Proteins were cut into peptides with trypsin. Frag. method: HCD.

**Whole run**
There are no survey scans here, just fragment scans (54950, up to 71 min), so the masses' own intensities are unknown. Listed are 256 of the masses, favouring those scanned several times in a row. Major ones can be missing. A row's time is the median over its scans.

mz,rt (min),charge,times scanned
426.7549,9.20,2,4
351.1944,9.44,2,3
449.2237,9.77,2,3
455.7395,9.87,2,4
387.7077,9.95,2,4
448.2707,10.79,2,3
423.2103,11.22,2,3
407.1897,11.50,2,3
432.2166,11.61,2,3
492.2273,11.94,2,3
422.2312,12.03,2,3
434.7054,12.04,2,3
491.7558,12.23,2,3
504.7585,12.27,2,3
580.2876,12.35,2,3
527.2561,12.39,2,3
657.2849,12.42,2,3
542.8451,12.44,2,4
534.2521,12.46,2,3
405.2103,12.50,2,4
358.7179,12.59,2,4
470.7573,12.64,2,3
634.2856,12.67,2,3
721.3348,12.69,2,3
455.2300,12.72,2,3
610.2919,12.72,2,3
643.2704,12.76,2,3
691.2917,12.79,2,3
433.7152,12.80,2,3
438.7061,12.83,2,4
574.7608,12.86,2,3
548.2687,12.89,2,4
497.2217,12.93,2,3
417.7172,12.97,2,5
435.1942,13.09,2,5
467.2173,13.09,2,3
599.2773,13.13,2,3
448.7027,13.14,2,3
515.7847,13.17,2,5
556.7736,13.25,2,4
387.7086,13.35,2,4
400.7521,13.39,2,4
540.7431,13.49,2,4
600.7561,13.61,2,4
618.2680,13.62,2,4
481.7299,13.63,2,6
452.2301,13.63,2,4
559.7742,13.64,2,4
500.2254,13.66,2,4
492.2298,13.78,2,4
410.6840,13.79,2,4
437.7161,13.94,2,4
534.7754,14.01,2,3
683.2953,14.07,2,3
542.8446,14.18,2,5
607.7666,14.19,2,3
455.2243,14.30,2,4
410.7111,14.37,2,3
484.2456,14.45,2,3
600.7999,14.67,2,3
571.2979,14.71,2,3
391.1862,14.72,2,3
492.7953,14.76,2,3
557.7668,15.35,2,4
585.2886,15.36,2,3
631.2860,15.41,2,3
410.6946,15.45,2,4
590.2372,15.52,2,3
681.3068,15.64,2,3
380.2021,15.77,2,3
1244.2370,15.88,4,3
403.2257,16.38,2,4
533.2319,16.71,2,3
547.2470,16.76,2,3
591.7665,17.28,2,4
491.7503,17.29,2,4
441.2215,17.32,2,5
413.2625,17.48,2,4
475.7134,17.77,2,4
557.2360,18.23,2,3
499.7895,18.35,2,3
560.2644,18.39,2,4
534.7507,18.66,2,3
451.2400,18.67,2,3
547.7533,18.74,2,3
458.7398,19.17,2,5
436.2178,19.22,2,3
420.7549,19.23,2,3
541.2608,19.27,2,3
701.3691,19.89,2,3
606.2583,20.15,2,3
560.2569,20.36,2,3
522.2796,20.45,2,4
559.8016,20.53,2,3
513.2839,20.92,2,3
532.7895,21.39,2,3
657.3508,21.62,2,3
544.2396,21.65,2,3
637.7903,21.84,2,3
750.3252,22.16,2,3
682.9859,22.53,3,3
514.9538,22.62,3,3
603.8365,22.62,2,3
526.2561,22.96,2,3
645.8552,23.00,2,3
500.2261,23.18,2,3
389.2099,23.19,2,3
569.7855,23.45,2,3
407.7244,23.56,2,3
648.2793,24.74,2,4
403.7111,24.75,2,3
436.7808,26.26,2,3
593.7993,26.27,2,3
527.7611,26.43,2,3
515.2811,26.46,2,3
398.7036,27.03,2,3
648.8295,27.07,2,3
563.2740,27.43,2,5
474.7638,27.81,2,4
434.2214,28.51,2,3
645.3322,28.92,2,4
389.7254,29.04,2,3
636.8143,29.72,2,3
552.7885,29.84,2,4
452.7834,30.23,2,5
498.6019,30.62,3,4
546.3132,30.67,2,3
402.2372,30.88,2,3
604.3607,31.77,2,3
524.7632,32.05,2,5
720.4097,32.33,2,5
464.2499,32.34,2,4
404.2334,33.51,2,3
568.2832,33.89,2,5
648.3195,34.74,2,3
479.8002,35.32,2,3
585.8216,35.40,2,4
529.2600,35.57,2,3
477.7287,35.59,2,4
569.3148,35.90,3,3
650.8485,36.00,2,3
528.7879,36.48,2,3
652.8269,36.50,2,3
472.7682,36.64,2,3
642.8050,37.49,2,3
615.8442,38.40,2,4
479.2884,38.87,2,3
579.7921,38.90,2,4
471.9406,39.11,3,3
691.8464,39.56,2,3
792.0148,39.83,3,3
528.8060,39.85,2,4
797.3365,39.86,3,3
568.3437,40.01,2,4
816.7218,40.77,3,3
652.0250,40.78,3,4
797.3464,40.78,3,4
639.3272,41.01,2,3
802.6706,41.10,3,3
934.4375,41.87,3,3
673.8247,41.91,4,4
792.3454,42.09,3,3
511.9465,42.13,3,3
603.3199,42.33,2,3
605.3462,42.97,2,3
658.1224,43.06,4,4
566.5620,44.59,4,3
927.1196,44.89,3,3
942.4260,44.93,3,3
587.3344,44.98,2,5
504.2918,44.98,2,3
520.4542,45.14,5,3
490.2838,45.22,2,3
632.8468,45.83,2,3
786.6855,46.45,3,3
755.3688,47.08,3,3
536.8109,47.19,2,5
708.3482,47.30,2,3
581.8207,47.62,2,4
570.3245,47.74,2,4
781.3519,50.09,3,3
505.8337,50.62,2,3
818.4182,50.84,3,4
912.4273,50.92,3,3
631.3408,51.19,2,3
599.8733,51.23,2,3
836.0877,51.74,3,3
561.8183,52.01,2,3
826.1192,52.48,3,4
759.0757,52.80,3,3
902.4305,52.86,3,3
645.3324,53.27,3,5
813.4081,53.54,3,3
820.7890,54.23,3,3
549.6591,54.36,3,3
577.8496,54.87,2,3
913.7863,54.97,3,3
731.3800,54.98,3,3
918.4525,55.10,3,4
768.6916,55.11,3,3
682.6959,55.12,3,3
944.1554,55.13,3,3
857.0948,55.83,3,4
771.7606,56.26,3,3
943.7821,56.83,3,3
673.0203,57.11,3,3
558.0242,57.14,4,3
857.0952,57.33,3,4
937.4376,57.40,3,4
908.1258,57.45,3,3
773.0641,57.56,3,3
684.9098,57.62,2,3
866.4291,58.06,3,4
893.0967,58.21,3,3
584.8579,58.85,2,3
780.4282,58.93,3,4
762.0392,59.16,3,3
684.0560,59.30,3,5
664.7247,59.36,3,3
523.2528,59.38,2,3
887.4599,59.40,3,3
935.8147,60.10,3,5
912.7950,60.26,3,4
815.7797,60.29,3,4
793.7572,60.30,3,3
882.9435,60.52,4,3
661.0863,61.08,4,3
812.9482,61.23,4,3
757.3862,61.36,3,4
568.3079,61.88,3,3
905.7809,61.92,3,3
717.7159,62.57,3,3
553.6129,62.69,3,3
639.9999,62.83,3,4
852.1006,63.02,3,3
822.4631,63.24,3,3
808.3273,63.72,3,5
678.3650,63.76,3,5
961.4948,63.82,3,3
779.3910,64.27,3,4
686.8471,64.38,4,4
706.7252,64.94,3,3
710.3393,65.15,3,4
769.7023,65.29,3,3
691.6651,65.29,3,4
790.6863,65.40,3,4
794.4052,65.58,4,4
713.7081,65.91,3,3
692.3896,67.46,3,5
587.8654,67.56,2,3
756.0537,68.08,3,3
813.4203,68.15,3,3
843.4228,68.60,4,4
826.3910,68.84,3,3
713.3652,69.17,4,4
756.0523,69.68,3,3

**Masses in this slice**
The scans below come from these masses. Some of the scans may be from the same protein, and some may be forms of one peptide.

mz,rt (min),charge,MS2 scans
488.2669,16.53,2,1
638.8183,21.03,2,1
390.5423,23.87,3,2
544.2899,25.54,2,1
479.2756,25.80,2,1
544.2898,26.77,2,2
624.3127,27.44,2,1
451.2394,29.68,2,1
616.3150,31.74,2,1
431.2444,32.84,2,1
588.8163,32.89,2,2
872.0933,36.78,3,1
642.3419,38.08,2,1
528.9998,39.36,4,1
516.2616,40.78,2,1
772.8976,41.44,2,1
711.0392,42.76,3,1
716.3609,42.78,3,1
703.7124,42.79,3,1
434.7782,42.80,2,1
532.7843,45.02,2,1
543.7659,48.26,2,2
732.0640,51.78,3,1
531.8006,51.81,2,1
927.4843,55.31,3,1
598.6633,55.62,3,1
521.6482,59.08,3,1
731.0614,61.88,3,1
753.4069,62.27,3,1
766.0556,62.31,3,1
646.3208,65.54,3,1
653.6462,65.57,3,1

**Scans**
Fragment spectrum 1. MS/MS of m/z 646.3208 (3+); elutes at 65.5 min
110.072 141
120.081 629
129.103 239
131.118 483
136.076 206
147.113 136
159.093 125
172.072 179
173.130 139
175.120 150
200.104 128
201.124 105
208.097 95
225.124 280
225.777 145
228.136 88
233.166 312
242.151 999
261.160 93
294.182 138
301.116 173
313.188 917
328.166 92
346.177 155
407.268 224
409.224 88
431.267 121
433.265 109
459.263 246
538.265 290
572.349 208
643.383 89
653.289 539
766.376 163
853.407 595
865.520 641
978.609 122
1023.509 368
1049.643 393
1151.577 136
Potential peptides: {"NGEWSIVQGLSIDEFSR": "99%"}
Fragment matches:
- 120.08: immonium F
- 853.41: y7+
- 653.29: y5+
- 1023.51: y9+
- 538.27: y4+
- 172.07: b2+
- 301.12: b3+
- 766.38: y6+
- 175.12: y1+
- 1151.58: y10+
- 159.09: immonium W
- 409.22: y3+

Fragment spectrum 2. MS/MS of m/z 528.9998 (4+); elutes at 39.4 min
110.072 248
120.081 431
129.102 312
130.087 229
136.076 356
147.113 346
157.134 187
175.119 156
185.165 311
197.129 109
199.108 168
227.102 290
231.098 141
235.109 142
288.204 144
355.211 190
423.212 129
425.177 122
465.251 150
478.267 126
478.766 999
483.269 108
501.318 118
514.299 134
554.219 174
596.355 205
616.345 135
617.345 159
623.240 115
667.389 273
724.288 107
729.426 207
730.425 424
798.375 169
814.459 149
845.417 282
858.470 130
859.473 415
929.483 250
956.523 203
Potential peptides: {"ASHEESTEEALDFALQHAK": "99%"}
Fragment matches:
- 120.08: immonium F
- 147.11: y1+
- 129.10: y1-H2O+
- 667.39: y6+
- 929.48: y8+
- 110.07: immonium H
- 130.09: y1-NH3+
- 596.36: y5+
- 355.21: y3+
- 554.22: b5+
- 465.25: y8++
- 814.46: y7+
- 425.18: b4+
- 623.24: b6-H2O+
- 483.27: y4+
- 724.29: b7-H2O+
Likely also present: VPELDLVNR (2+, m/z 527.80): y1+ 175.12, b2+ 197.13, y4+ 501.32, y5+ 616.35, y6+ 729.43, y7+ 858.47

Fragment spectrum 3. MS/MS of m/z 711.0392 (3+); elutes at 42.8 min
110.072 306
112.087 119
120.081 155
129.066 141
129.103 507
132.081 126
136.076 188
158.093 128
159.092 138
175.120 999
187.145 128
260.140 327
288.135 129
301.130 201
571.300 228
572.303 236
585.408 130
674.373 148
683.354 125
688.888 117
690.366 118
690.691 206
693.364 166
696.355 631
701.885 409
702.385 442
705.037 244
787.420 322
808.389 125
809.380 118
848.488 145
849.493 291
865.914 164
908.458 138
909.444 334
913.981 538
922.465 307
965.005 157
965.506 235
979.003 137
Potential peptides: no reliable match

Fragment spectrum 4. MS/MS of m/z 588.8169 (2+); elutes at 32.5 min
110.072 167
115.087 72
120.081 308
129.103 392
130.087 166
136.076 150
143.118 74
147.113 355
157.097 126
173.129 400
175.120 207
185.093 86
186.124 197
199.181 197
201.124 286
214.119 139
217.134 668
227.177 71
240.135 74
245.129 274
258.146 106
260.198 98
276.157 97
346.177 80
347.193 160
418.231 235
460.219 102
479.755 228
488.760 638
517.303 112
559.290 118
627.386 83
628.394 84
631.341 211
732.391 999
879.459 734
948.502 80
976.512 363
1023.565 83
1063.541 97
Potential peptides: {"ISPFTNVAAEK": "99%"}
Fragment matches:
- 732.39: y7+
- 879.46: y8+
- 217.13: int(PF-CO)
- 488.76: y9++
- 173.13: a2+
- 129.10: y1-H2O+
- 976.51: y9+
- 147.11: y1+
- 120.08: immonium F
- 201.12: b2+
- 245.13: int(PF)
- 418.23: y4+
- 479.76: y9-H2O++
- 631.34: y6+
- 186.12: int(NV-CO)
- 130.09: y1-NH3+
- 347.19: y3+
- 214.12: int(NV)
- 157.10: int(SP-CO)
- 559.29: int(PFTNV)
- 517.30: y5+
- 258.15: y2-H2O+
- 460.22: int(PFTN)
- 276.16: y2+
- 1063.54: y10+
- 185.09: int(SP)
- 346.18: int(PFT)

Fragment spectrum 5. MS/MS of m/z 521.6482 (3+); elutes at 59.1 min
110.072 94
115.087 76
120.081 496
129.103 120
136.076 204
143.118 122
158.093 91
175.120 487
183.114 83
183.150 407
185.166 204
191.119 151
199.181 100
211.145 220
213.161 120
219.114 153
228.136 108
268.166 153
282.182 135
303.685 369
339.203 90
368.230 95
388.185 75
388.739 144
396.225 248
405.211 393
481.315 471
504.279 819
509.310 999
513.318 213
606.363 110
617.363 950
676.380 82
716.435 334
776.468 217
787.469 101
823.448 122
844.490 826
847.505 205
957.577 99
Potential peptides: {"PLAGGLPIGAVLVTER": "99%"}
Fragment matches:
- 509.31: b6+
- 617.36: y5+
- 844.49: y8+
- 504.28: y4+
- 175.12: y1+
- 481.32: a6+
- 183.15: a2+
- 405.21: y3+
- 716.44: y6+
- 396.23: b5+
- 211.15: b2+
- 776.47: b9+
- 847.51: b10+
- 185.17: int(VL-CO)
- 268.17: int(GLP)
- 282.18: b3+
- 213.16: int(VL)
- 606.36: b7+
- 228.14: int(GGL)
- 787.47: y7+
- 957.58: y9+
- 368.23: a5+
- 158.09: y1-NH3+
- 339.20: b4+
- 388.19: y3-NH3+

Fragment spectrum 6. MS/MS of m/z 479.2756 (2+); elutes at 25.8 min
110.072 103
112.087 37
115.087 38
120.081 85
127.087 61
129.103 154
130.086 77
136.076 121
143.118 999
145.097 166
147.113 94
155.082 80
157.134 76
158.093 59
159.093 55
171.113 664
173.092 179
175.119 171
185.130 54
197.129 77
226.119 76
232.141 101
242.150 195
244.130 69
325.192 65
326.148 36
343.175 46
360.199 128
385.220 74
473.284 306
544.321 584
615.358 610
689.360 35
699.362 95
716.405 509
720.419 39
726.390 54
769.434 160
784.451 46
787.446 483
Potential peptides: {"GLATAALQGR": "99%"}
Fragment matches:
- 143.12: a2+
- 171.11: b2+
- 615.36: y6+
- 544.32: y5+
- 716.41: y7+
- 787.45: y8+
- 473.28: y4+
- 242.15: b3+
- 173.09: int(AT)
- 175.12: y1+
- 145.10: int(AT-CO)
- 769.43: y8-H2O+
- 360.20: y3+
- 232.14: y2+
- 155.08: int(AT-H2O)
- 157.13: int(LA-CO)
- 226.12: int(ATA-H2O)
- 385.22: y8-H2O++
- 244.13: int(ATA)
- 158.09: y1-NH3+
- 185.13: int(LA)
- 343.18: y3-NH3+
- 112.09: immonium R-NH3

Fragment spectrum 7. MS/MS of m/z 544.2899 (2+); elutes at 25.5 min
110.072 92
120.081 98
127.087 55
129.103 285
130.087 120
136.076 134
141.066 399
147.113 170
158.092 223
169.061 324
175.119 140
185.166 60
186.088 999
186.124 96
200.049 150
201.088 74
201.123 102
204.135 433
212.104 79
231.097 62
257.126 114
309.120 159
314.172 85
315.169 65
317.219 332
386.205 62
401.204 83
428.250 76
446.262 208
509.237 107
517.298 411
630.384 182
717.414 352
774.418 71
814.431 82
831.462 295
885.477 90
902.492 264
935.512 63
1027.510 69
Potential peptides: {"ANANSLAQ(deam)LGK": "99%"}
Fragment matches:
- 186.09: b2+
- 204.14: y2+
- 517.30: y5+
- 717.41: y7+
- 317.22: y3+
- 169.06: b2-NH3+
- 831.46: y8+
- 129.10: y1-H2O+
- 902.49: y9+
- 158.09: a2+
- 446.26: y4+
- 630.38: y6+
- 147.11: y1+
- 130.09: y1-NH3+
- 257.13: b3+
- 201.12: int(SL)
- 186.12: y2-H2O+
- 885.48: y9-NH3+
- 314.17: int(LAQ(deam))
- 401.20: int(SLAQ(deam))
- 814.43: y8-NH3+
- 428.25: y4-H2O+
- 201.09: int(AQ(deam))
- 315.17: int(NSL)
- 386.21: int(ANSL)

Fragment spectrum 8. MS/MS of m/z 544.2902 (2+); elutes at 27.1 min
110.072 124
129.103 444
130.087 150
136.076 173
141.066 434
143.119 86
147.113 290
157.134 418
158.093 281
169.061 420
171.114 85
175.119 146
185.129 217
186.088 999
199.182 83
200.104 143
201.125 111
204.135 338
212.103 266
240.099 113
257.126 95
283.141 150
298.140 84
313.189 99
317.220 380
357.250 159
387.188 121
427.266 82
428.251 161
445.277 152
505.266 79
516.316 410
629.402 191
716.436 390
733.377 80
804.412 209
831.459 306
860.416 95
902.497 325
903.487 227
Same precursor as scan 7, but 2 min later. A modification may sit on another residue here, which would move the fragments between the two sites. Shared peaks include scan 7's b2+, b3+, y1+, y2+, y3+, y8+ and y9+.
Potential peptides: {"ANAN(deam)SLAQLGK": "99%"}
Fragment matches:
- 186.09: b2+
- 129.10: y1-H2O+
- 169.06: b2-NH3+
- 157.13: int(LA-CO)
- 516.32: y5+
- 716.44: y7+
- 317.22: y3+
- 204.14: y2+
- 902.50: y9+
- 831.46: y8+
- 147.11: y1+
- 158.09: a2+
- 185.13: int(LA)
- 629.40: y6+
- 428.25: y4-NH3+
- 445.28: y4+
- 130.09: y1-NH3+
- 200.10: int(AQ)
- 387.19: int(AN(deam)SL)
- 240.10: b3-NH3+
- 201.13: int(SL)
- 313.19: int(LAQ)
- 257.13: b3+
- 143.12: int(LG-CO)
- 171.11: int(LG)
- 427.27: y4-H2O+

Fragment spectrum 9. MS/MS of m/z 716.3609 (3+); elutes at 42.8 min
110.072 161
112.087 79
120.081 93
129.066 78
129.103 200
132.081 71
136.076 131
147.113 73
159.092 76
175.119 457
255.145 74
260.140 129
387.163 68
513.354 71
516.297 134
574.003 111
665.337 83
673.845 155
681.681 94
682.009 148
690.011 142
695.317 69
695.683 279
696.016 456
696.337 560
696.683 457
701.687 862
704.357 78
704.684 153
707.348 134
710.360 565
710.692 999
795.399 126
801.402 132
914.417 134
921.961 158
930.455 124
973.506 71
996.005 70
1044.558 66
Potential peptides: unidentified

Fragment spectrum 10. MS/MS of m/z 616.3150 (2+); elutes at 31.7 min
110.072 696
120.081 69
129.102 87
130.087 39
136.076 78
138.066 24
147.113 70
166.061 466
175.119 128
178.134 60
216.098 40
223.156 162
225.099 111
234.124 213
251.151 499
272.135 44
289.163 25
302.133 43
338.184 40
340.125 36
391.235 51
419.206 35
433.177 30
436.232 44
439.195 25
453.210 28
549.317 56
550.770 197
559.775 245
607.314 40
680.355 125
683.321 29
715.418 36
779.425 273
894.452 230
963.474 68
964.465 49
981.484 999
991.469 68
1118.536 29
Potential peptides: {"IHSDVMLFNR": "99%"}
Fragment matches:
- 981.48: y8+
- 110.07: immonium H
- 251.15: b2+
- 779.43: y6+
- 559.78: y9++
- 894.45: y7+
- 550.77: y9-H2O++
- 223.16: a2+
- 175.12: y1+
- 680.36: y5+
- 225.10: int(HS)
- 120.08: immonium F
- 963.47: y8-H2O+
- 549.32: y4+
- 964.47: y8-NH3+
- 272.14: y2-NH3+
- 436.23: y3+
- 302.13: int(SDV)
- 338.18: b3+
- 607.31: precursor-H2O++
- 340.13: int(HSD)
- 419.21: y3-NH3+
- 433.18: int(SDVM)
- 683.32: b6+
- 1118.54: y9+
- 453.21: b4+
- 439.20: int(HSDV)
- 289.16: y2+

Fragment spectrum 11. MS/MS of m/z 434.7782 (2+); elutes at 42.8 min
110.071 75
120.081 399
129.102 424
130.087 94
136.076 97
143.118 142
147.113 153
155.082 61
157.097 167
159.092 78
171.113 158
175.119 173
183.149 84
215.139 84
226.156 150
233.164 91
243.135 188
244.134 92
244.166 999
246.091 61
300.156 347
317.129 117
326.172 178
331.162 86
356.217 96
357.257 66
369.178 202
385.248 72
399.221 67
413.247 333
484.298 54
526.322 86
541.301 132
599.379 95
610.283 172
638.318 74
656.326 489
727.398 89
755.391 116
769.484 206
Potential peptides: {"VGLELIPK": "99%"}
Fragment matches:
- 244.17: y2+
- 129.10: a2+
- 300.16: int(GLE)
- 769.48: y7+
- 157.10: b2+
- 147.11: y1+
- 226.16: y2-H2O+
- 356.22: int(LEL)
- 599.38: y5+
- 130.09: y1-NH3+
- 385.25: y7++
- 399.22: b4+

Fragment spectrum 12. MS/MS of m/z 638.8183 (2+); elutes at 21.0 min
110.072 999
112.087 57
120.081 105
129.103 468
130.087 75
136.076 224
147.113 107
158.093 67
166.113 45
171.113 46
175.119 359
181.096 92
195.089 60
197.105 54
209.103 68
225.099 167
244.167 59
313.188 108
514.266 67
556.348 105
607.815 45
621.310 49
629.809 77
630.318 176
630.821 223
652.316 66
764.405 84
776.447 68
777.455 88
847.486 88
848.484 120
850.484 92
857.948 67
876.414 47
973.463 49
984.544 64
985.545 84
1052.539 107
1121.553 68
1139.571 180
Potential peptides: {"HSSDTLYLGQR": "90%"}
Fragment matches:
- 110.07: immonium H
- 175.12: y1+
- 136.08: immonium Y
- 1139.57: y10+
- 225.10: b2+
- 1052.54: y9+
- 850.48: y7+
- 629.81: precursor-H2O++
- 1121.55: y10-H2O+
- 158.09: y1-NH3+
- 112.09: immonium R-NH3
- 197.11: a2+
- 171.11: int(LG)

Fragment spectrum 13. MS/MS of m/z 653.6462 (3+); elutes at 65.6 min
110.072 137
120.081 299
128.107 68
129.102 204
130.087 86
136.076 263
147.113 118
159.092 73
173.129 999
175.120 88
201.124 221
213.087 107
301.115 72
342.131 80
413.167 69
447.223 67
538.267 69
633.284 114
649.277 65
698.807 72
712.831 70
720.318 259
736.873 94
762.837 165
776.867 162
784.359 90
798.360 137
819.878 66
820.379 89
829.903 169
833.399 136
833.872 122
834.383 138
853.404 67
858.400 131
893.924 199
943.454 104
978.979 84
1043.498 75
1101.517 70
Potential peptides: {"NGEWSIVQGLSIDEFSR + a sodium ion in place of a proton (+21.982 Da) (site open)": "35%", "something else": "65%"}
Fragment matches:
- 120.08: immonium F
- 829.90: y14++
- 736.87: y13++
- 175.12: y1+
- 159.09: immonium W
- 301.12: b3+
- 538.27: y4+

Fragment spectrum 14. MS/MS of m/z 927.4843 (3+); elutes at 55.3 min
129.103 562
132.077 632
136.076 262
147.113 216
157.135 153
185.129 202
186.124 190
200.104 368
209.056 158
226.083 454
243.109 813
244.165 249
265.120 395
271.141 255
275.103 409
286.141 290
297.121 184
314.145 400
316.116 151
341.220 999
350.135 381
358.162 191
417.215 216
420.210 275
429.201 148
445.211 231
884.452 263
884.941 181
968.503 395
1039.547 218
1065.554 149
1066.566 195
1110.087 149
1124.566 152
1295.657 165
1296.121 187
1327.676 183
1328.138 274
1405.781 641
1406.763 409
Potential peptides: {"EYGLVDAVIDDGKPGLVAPTADATAPPK": "90%"}
Fragment matches:
- 341.22: y3+
- 1405.78: y15+
- 129.10: y1-H2O+
- 275.10: b2-H2O+
- 265.12: a2+
- 968.50: y10+
- 350.14: b3+
- 286.14: int(VDA)
- 136.08: immonium Y
- 244.17: y2+
- 445.21: b4-H2O+
- 1039.55: y11+
- 147.11: y1+
- 1110.09: y23++

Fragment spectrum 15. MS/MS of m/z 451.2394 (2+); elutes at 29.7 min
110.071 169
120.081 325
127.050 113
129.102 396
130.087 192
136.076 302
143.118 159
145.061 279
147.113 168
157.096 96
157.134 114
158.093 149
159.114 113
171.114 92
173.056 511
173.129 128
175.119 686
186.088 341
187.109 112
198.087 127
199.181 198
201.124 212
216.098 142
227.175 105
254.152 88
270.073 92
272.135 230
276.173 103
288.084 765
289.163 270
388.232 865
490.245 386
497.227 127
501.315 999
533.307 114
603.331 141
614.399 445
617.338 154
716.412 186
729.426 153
Potential peptides: {"DGDLLVNR": "99%"}
Fragment matches:
- 501.32: y4+
- 388.23: y3+
- 288.08: b3+
- 175.12: y1+
- 173.06: b2+
- 614.40: y5+
- 145.06: a2+
- 289.16: y2+
- 272.14: y2-NH3+
- 199.18: int(LL-CO)
- 729.43: y6+
- 158.09: y1-NH3+
- 227.18: int(LL)
- 270.07: b3-H2O+

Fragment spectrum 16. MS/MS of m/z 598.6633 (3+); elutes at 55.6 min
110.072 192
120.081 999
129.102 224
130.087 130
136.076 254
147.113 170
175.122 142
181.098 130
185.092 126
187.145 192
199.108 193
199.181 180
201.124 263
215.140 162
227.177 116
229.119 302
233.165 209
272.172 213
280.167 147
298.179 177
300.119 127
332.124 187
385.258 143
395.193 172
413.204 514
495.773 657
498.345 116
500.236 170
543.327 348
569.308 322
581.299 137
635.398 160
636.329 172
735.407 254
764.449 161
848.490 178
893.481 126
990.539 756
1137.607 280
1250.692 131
Potential peptides: {"LDTTIIFPEEHLLPR": "99%"}
Fragment matches:
- 120.08: immonium F
- 990.54: y8+
- 495.77: y8++
- 413.20: b4-H2O+
- 569.31: y9++
- 229.12: b2+
- 1137.61: y9+
- 201.12: a2+
- 272.17: y2+
- 187.15: int(TI-CO)
- 110.07: immonium H
- 199.18: int(II-CO)
- 215.14: int(TI)
- 764.45: y6+
- 635.40: y5+
- 385.26: y3+
- 175.12: y1+
- 1250.69: y10+
- 893.48: y7+
- 498.35: y4+
- 227.18: int(II)

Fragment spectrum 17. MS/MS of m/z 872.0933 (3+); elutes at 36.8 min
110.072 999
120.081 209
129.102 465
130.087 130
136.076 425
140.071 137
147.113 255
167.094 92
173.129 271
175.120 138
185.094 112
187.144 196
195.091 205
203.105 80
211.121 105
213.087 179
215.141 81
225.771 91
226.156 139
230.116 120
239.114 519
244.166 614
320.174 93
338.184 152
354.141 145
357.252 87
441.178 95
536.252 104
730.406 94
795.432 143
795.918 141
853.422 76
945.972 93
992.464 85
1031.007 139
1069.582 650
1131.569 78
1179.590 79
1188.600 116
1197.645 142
Potential peptides: {"THDSIGLGEDGPTHQPIEHLASFR": "90%"}
Fragment matches:
- 110.07: immonium H
- 1069.58: y9+
- 239.11: b2+
- 120.08: immonium F
- 354.14: b3+
- 795.43: y14++
- 1197.65: y10+
- 1031.01: y19++
- 175.12: y1+
- 1188.60: y22++
- 211.12: a2+
- 536.25: b5-H2O+
- 441.18: b4+
- 730.41: y6+
- 945.97: y17++
- 1179.59: y22-H2O++

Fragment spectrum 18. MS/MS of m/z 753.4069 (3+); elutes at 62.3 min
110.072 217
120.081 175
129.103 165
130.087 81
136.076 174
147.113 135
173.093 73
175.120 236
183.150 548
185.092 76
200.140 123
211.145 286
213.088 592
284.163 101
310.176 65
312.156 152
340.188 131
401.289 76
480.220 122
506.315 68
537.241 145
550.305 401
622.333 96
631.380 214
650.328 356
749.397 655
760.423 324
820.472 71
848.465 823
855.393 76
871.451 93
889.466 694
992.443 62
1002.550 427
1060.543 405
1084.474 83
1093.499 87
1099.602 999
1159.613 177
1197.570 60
Potential peptides: {"DAGVHGLVVPDVPLEETEILR": "99%"}
Fragment matches:
- 1099.60: y9+
- 848.47: b9+
- 889.47: y7+
- 749.40: b8+
- 213.09: int(PD)
- 183.15: int(PL-CO)
- 1002.55: y8+
- 1060.54: b11+
- 550.31: y9++
- 650.33: b7+
- 760.42: y6+
- 211.15: int(PL)
- 175.12: y1+
- 110.07: immonium H
- 631.38: y5+
- 1159.61: b12+
- 312.16: int(VPD)
- 537.24: b6+
- 340.19: int(PLE)
- 480.22: b5+
- 622.33: a7+
- 871.45: y7-H2O+
- 401.29: y3+
- 185.09: int(PD-CO)
- 820.47: a9+

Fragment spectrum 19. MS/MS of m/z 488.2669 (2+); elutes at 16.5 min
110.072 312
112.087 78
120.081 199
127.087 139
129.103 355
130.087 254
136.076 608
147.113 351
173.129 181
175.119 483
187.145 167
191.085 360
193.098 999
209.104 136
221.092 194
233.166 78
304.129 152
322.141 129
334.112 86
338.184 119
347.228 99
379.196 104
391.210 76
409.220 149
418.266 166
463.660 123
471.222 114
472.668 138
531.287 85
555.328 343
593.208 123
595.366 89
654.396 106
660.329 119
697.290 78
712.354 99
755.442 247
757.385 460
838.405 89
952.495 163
Potential peptides: {"GYTVHATVK": "99%"}
Fragment matches:
- 193.10: a2+
- 136.08: immonium Y
- 129.10: y1-H2O+
- 147.11: y1+
- 555.33: y5+
- 110.07: immonium H
- 130.09: y1-NH3+
- 755.44: y7+
- 221.09: b2+
- 418.27: y4+
- 304.13: b3-H2O+
- 409.22: int(TVHA)
- 209.10: int(HA)
- 322.14: b3+
- 338.18: int(TVH)
- 654.40: y6+
- 347.23: y3+

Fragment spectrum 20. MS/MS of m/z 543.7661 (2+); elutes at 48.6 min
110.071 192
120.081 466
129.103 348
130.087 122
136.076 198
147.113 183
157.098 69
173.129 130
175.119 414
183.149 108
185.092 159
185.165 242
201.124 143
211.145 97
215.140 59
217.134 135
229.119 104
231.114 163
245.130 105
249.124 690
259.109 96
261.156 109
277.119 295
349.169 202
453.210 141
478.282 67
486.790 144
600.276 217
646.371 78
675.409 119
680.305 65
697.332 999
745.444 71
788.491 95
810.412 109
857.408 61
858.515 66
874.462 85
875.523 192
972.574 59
Potential peptides: {"EFIPFYDR": "90%"}
Fragment matches:
- 697.33: y5+
- 249.12: a2+
- 120.08: immonium F
- 175.12: y1+
- 277.12: b2+
- 600.28: y4+
- 349.17: y5++
- 136.08: immonium Y
- 453.21: y3+
- 217.13: int(PF-CO)
- 810.41: y6+
- 245.13: int(PF)
- 259.11: b2-H2O+
- 680.31: y5-NH3+
Likely also present: IPSITSLINK (2+, m/z 543.33): y1+ 147.11, b2+ 211.15, y2+ 261.16, y6+ 675.41, y7+ 788.49, y8+ 875.52, y9+ 972.57

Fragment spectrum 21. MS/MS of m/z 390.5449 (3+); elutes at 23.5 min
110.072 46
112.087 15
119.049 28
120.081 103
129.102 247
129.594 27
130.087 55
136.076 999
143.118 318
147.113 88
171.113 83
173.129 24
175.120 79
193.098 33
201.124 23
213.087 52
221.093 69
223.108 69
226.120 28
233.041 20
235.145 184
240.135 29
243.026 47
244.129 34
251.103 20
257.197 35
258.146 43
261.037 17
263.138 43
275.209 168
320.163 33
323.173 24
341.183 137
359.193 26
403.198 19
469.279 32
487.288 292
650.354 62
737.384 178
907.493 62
Potential peptides: {"VYGISYPDKK": "99%"}
Fragment matches:
- 136.08: immonium Y
- 143.12: int(GI-CO)
- 487.29: y4+
- 129.10: y1-H2O+
- 235.15: a2+
- 737.38: y6+
- 275.21: y2+
- 341.18: int(PDK)
- 147.11: y1+
- 171.11: int(GI)
- 223.11: int(SY-CO)
- 221.09: int(YG)
- 650.35: y5+
- 907.49: y8+
- 130.09: y1-NH3+
- 213.09: int(PD)
- 258.15: int(GIS)
- 263.14: b2+
- 257.20: y2-H2O+
- 244.13: int(DK)
- 320.16: b3+
- 193.10: int(YG-CO)
- 469.28: y4-H2O+
- 240.14: int(GIS-H2O)
- 129.59: y2-NH3++
- 173.13: int(IS-CO)
- 201.12: int(IS)
- 251.10: int(SY)

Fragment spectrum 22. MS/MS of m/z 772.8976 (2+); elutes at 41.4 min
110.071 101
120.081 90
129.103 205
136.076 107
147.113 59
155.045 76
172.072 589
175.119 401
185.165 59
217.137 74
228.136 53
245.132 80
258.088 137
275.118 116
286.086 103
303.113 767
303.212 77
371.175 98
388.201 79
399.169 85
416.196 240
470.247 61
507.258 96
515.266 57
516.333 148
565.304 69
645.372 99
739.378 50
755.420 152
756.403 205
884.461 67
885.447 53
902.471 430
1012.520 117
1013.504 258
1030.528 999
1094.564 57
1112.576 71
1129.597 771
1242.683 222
Potential peptides: {"GNMLVQEQENVKR": "99%"}
Fragment matches:
- 1030.53: y8+
- 1129.60: y9+
- 303.11: b3+
- 172.07: b2+
- 902.47: y7+
- 175.12: y1+
- 1013.50: y8-NH3+
- 416.20: b4+
- 1242.68: y10+
- 756.40: y6-NH3+
- 755.42: y6-H2O+
- 1012.52: y8-H2O+
- 275.12: a3+
- 286.09: b3-NH3+
- 645.37: y5+
- 507.26: y8-NH3++
- 399.17: b4-NH3+
- 245.13: int(ML)
- 388.20: a4+
- 303.21: y2+
- 155.05: b2-NH3+
- 217.14: int(ML-CO)
- 1112.58: y9-NH3+
- 565.30: y9++
- 884.46: y7-H2O+
- 515.27: b5+
- 885.45: y7-NH3+
- 228.14: int(VQ)

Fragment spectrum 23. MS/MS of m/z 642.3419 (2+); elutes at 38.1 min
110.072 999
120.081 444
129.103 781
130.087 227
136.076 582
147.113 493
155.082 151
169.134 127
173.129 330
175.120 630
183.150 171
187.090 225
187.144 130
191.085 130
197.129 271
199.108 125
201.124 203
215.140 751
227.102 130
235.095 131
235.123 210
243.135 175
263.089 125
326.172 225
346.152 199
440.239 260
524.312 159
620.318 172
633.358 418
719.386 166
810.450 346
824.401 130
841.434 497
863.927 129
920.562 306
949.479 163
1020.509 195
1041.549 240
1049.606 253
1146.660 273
Potential peptides: {"EITVTTDYTIK": "80%", "something else": "20%"}
Fragment matches:
- 129.10: y1-H2O+
- 215.14: a2+
- 136.08: immonium Y
- 841.43: y7+
- 147.11: y1+
- 1041.55: y9+
- 130.09: y1-NH3+
- 326.17: b3-H2O+
- 243.14: b2+
- 524.31: y4+
- 824.40: y7-NH3+

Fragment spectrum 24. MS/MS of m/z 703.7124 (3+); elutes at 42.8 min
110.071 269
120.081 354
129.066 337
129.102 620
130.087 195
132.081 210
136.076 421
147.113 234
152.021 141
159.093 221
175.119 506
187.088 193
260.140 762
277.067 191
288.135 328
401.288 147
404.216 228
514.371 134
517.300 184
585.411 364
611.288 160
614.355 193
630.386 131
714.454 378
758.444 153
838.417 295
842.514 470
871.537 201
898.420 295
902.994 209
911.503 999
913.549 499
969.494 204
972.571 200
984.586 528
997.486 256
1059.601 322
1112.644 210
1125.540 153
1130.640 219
Potential peptides: {"TWGGRPENVQAAQEALLIR": "99%"}
Fragment matches:
- 911.50: y17++
- 260.14: a2+
- 984.59: y9+
- 175.12: y1+
- 913.55: y8+
- 842.51: y7+
- 714.45: y6+
- 585.41: y5+
- 288.14: b2+
- 898.42: b8+
- 997.49: b9+
- 159.09: immonium W
- 1112.64: y10+
- 902.99: y17-NH3++
- 969.49: a9+
- 1125.54: b10+
- 401.29: y3+
- 514.37: y4+

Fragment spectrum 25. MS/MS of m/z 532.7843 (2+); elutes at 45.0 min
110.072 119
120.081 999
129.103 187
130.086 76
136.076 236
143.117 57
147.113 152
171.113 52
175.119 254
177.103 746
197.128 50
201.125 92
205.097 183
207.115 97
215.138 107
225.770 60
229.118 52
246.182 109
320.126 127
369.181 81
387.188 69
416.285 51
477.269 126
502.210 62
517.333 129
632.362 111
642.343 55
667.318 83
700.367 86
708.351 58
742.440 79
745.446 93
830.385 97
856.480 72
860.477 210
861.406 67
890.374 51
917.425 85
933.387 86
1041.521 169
Potential peptides: {"GFDLDTGIVK": "99%"}
Fragment matches:
- 120.08: immonium F
- 177.10: a2+
- 860.48: y8+
- 129.10: y1-H2O+
- 205.10: b2+
- 147.11: y1+
- 517.33: y5+
- 320.13: b3+
- 632.36: y6+
- 246.18: y2+
- 745.45: y7+
- 201.13: int(DL-CO)
- 130.09: y1-NH3+
- 387.19: int(LDTG)
- 143.12: int(GI-CO)
- 171.11: int(GI)
- 229.12: int(DL)
- 416.29: y4+

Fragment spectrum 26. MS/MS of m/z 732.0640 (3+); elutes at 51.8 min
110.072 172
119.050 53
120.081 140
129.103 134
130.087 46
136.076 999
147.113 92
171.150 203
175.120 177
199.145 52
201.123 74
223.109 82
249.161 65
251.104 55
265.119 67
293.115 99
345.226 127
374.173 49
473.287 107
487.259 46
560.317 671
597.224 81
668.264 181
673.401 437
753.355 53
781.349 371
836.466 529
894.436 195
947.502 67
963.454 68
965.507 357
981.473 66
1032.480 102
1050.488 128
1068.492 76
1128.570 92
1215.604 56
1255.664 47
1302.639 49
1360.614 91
Potential peptides: {"VVGDTSGPILGSHLSSLLENAK": "60%", "something else": "40%"}
Fragment matches:
- 171.15: a2+
- 110.07: immonium H
- 129.10: y1-H2O+
- 147.11: y1+
- 201.12: y2-NH3+
- 199.15: b2+
- 1255.66: y12+
- 130.09: y1-NH3+

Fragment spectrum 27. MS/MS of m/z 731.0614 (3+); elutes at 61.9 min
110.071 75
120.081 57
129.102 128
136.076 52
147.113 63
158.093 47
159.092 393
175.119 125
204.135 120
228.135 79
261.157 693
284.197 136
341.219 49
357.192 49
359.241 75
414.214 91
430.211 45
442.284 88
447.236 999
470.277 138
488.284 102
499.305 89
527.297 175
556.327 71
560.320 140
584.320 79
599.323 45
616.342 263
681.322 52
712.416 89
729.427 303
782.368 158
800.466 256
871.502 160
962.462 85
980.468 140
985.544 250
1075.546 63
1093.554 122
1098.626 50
Potential peptides: {"LSDDLHTPTILNAALQEALR": "99%"}
Fragment matches:
- 729.43: y6+
- 616.34: y5+
- 800.47: y7+
- 985.54: y9+
- 871.50: y8+
- 782.37: b7+
- 980.47: b9+
- 470.28: y4-H2O+
- 175.12: y1+
- 1093.55: b10+
- 488.28: y4+
- 962.46: b9-H2O+
- 228.14: int(LN)
- 110.07: immonium H
- 359.24: y3+
- 1075.55: b10-H2O+
- 681.32: b6+
- 1098.63: y10+
- 341.22: int(ILN)
- 158.09: y1-NH3+

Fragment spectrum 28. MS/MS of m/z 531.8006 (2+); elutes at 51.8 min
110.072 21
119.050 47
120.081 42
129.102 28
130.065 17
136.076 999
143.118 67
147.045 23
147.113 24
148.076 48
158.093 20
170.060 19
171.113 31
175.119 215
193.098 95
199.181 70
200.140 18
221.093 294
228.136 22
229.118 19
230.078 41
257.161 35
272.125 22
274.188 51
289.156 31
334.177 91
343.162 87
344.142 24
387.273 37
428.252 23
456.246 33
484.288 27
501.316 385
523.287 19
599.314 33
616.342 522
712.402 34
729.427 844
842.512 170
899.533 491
Potential peptides: {"YGILDNLVR": "99%"}
Fragment matches:
- 136.08: immonium Y
- 729.43: y6+
- 616.34: y5+
- 899.53: y8+
- 501.32: y4+
- 221.09: b2+
- 175.12: y1+
- 842.51: y7+
- 193.10: a2+
- 334.18: b3+
- 343.16: int(LDN)
- 143.12: int(GI-CO)
- 274.19: y2+
- 230.08: int(DN)
- 387.27: y3+
- 257.16: y2-NH3+
- 712.40: y6-NH3+
- 456.25: int(ILDN)
- 599.31: y5-NH3+
- 171.11: int(GI)
- 484.29: y4-NH3+
- 228.14: int(NL)
- 158.09: y1-NH3+
- 229.12: int(LD)
- 523.29: precursor-NH3++
- 200.14: int(NL-CO)

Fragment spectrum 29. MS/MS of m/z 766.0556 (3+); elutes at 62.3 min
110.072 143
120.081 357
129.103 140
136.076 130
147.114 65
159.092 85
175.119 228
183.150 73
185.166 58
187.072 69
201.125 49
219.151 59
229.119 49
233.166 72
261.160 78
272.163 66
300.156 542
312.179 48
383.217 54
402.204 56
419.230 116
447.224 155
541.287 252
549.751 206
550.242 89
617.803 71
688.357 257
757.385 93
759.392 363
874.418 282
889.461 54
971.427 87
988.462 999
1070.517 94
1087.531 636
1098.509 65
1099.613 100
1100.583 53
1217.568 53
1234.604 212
Potential peptides: unidentified

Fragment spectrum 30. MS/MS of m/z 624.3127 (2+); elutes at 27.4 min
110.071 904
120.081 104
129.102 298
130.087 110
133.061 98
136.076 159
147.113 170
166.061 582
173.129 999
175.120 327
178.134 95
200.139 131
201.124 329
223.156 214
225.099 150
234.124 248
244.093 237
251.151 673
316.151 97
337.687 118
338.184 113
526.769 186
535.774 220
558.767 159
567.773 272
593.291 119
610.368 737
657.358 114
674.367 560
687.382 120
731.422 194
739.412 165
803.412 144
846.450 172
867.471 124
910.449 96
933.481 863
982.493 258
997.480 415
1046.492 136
Compared with scan 10, the neutral mass is about 16.00 Da heavier. Shared peaks include that scan's b2+, b3+ and y1+. Shifted by that mass, divided by the ion's charge: that scan's y7+ to 910.45, y8+ to 997.48, y9++ to 567.77.
Potential peptides: {"IHSDVM(ox)LFNR": "90%"}
Fragment matches:
- 110.07: immonium H
- 933.48: y8-CH4SO+
- 251.15: b2+
- 997.48: y8+
- 175.12: y1+
- 567.77: y9++
- 535.77: y9-CH4SO++
- 223.16: a2+
- 731.42: y6-CH4SO+
- 846.45: y7-CH4SO+
- 558.77: y9-H2O++
- 338.18: b3+
- 120.08: immonium F
- 910.45: y7+

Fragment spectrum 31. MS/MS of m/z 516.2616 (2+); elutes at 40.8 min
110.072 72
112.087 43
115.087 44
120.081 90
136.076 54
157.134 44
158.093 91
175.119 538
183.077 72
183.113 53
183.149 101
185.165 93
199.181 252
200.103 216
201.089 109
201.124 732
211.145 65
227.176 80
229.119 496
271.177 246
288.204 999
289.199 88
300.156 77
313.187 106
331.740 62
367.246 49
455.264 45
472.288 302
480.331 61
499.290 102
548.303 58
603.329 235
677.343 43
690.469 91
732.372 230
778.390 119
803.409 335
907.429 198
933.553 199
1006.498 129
Potential peptides: {"DLAEMPLSR": "95%"}
Fragment matches:
- 201.12: a2+
- 175.12: y1+
- 229.12: b2+
- 803.41: y7+
- 472.29: y4+
- 603.33: y5+
- 732.37: y6+
- 201.09: int(AE)
- 183.15: int(PL-CO)
- 158.09: y1-NH3+
- 300.16: b3+
- 183.08: int(AE-H2O)
- 211.15: int(PL)
- 455.26: y4-NH3+
- 112.09: immonium R-NH3
Likely also present: LLAQLVETEMNKR (3+, m/z 515.62): b2+ 227.18, y5+ 677.34, y6+ 778.39, y7+ 907.43, y8+ 1006.50

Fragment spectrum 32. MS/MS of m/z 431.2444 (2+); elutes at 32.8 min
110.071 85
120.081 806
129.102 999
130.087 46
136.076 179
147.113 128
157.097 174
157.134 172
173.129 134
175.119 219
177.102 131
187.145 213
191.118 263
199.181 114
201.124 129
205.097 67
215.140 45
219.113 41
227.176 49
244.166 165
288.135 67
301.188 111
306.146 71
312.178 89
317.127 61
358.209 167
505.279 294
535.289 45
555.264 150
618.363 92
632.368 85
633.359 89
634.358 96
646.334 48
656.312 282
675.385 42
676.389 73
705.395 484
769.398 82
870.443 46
Potential peptides: {"GVSLFGGPK": "99%"}
Fragment matches:
- 129.10: a2+
- 120.08: immonium F
- 705.40: y7+
- 505.28: y5+
- 157.10: b2+
- 358.21: y4+
- 244.17: y2+
- 173.13: int(SL-CO)
- 177.10: int(FG-CO)
- 201.12: int(SL)
- 147.11: y1+
- 301.19: y3+
- 618.36: y6+
- 205.10: int(FG)
- 130.09: y1-NH3+

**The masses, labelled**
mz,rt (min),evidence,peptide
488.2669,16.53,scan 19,GYTVHATVK
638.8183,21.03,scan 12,HSSDTLYLGQR
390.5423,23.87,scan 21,VYGISYPDKK
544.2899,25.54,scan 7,ANANSLAQ(deam)LGK
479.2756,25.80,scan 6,GLATAALQGR
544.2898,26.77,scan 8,ANAN(deam)SLAQLGK
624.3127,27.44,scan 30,IHSDVM(ox)LFNR
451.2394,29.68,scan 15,DGDLLVNR
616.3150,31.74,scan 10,IHSDVMLFNR
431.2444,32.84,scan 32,GVSLFGGPK
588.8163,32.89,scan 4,ISPFTNVAAEK
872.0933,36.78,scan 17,THDSIGLGEDGPTHQPIEHLASFR
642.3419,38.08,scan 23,EITVTTDYTIK (uncertain)
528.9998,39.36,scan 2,ASHEESTEEALDFALQHAK
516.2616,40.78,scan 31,DLAEMPLSR
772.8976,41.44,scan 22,GNMLVQEQENVKR
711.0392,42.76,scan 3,not assigned
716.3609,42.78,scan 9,not assigned
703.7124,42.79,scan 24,TWGGRPENVQAAQEALLIR
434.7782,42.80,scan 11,VGLELIPK
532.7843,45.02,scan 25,GFDLDTGIVK
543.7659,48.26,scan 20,EFIPFYDR
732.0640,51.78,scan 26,VVGDTSGPILGSHLSSLLENAK (uncertain)
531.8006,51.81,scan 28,YGILDNLVR
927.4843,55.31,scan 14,EYGLVDAVIDDGKPGLVAPTADATAPPK
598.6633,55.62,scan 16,LDTTIIFPEEHLLPR
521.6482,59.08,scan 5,PLAGGLPIGAVLVTER
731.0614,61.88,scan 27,LSDDLHTPTILNAALQEALR
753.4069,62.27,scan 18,DAGVHGLVVPDVPLEETEILR
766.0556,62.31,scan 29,not assigned
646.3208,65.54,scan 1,NGEWSIVQGLSIDEFSR
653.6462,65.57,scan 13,NGEWSIVQGLSIDEFSR with a sodium ion in place of a proton (+21.982 Da); the site is not settled (only a guess)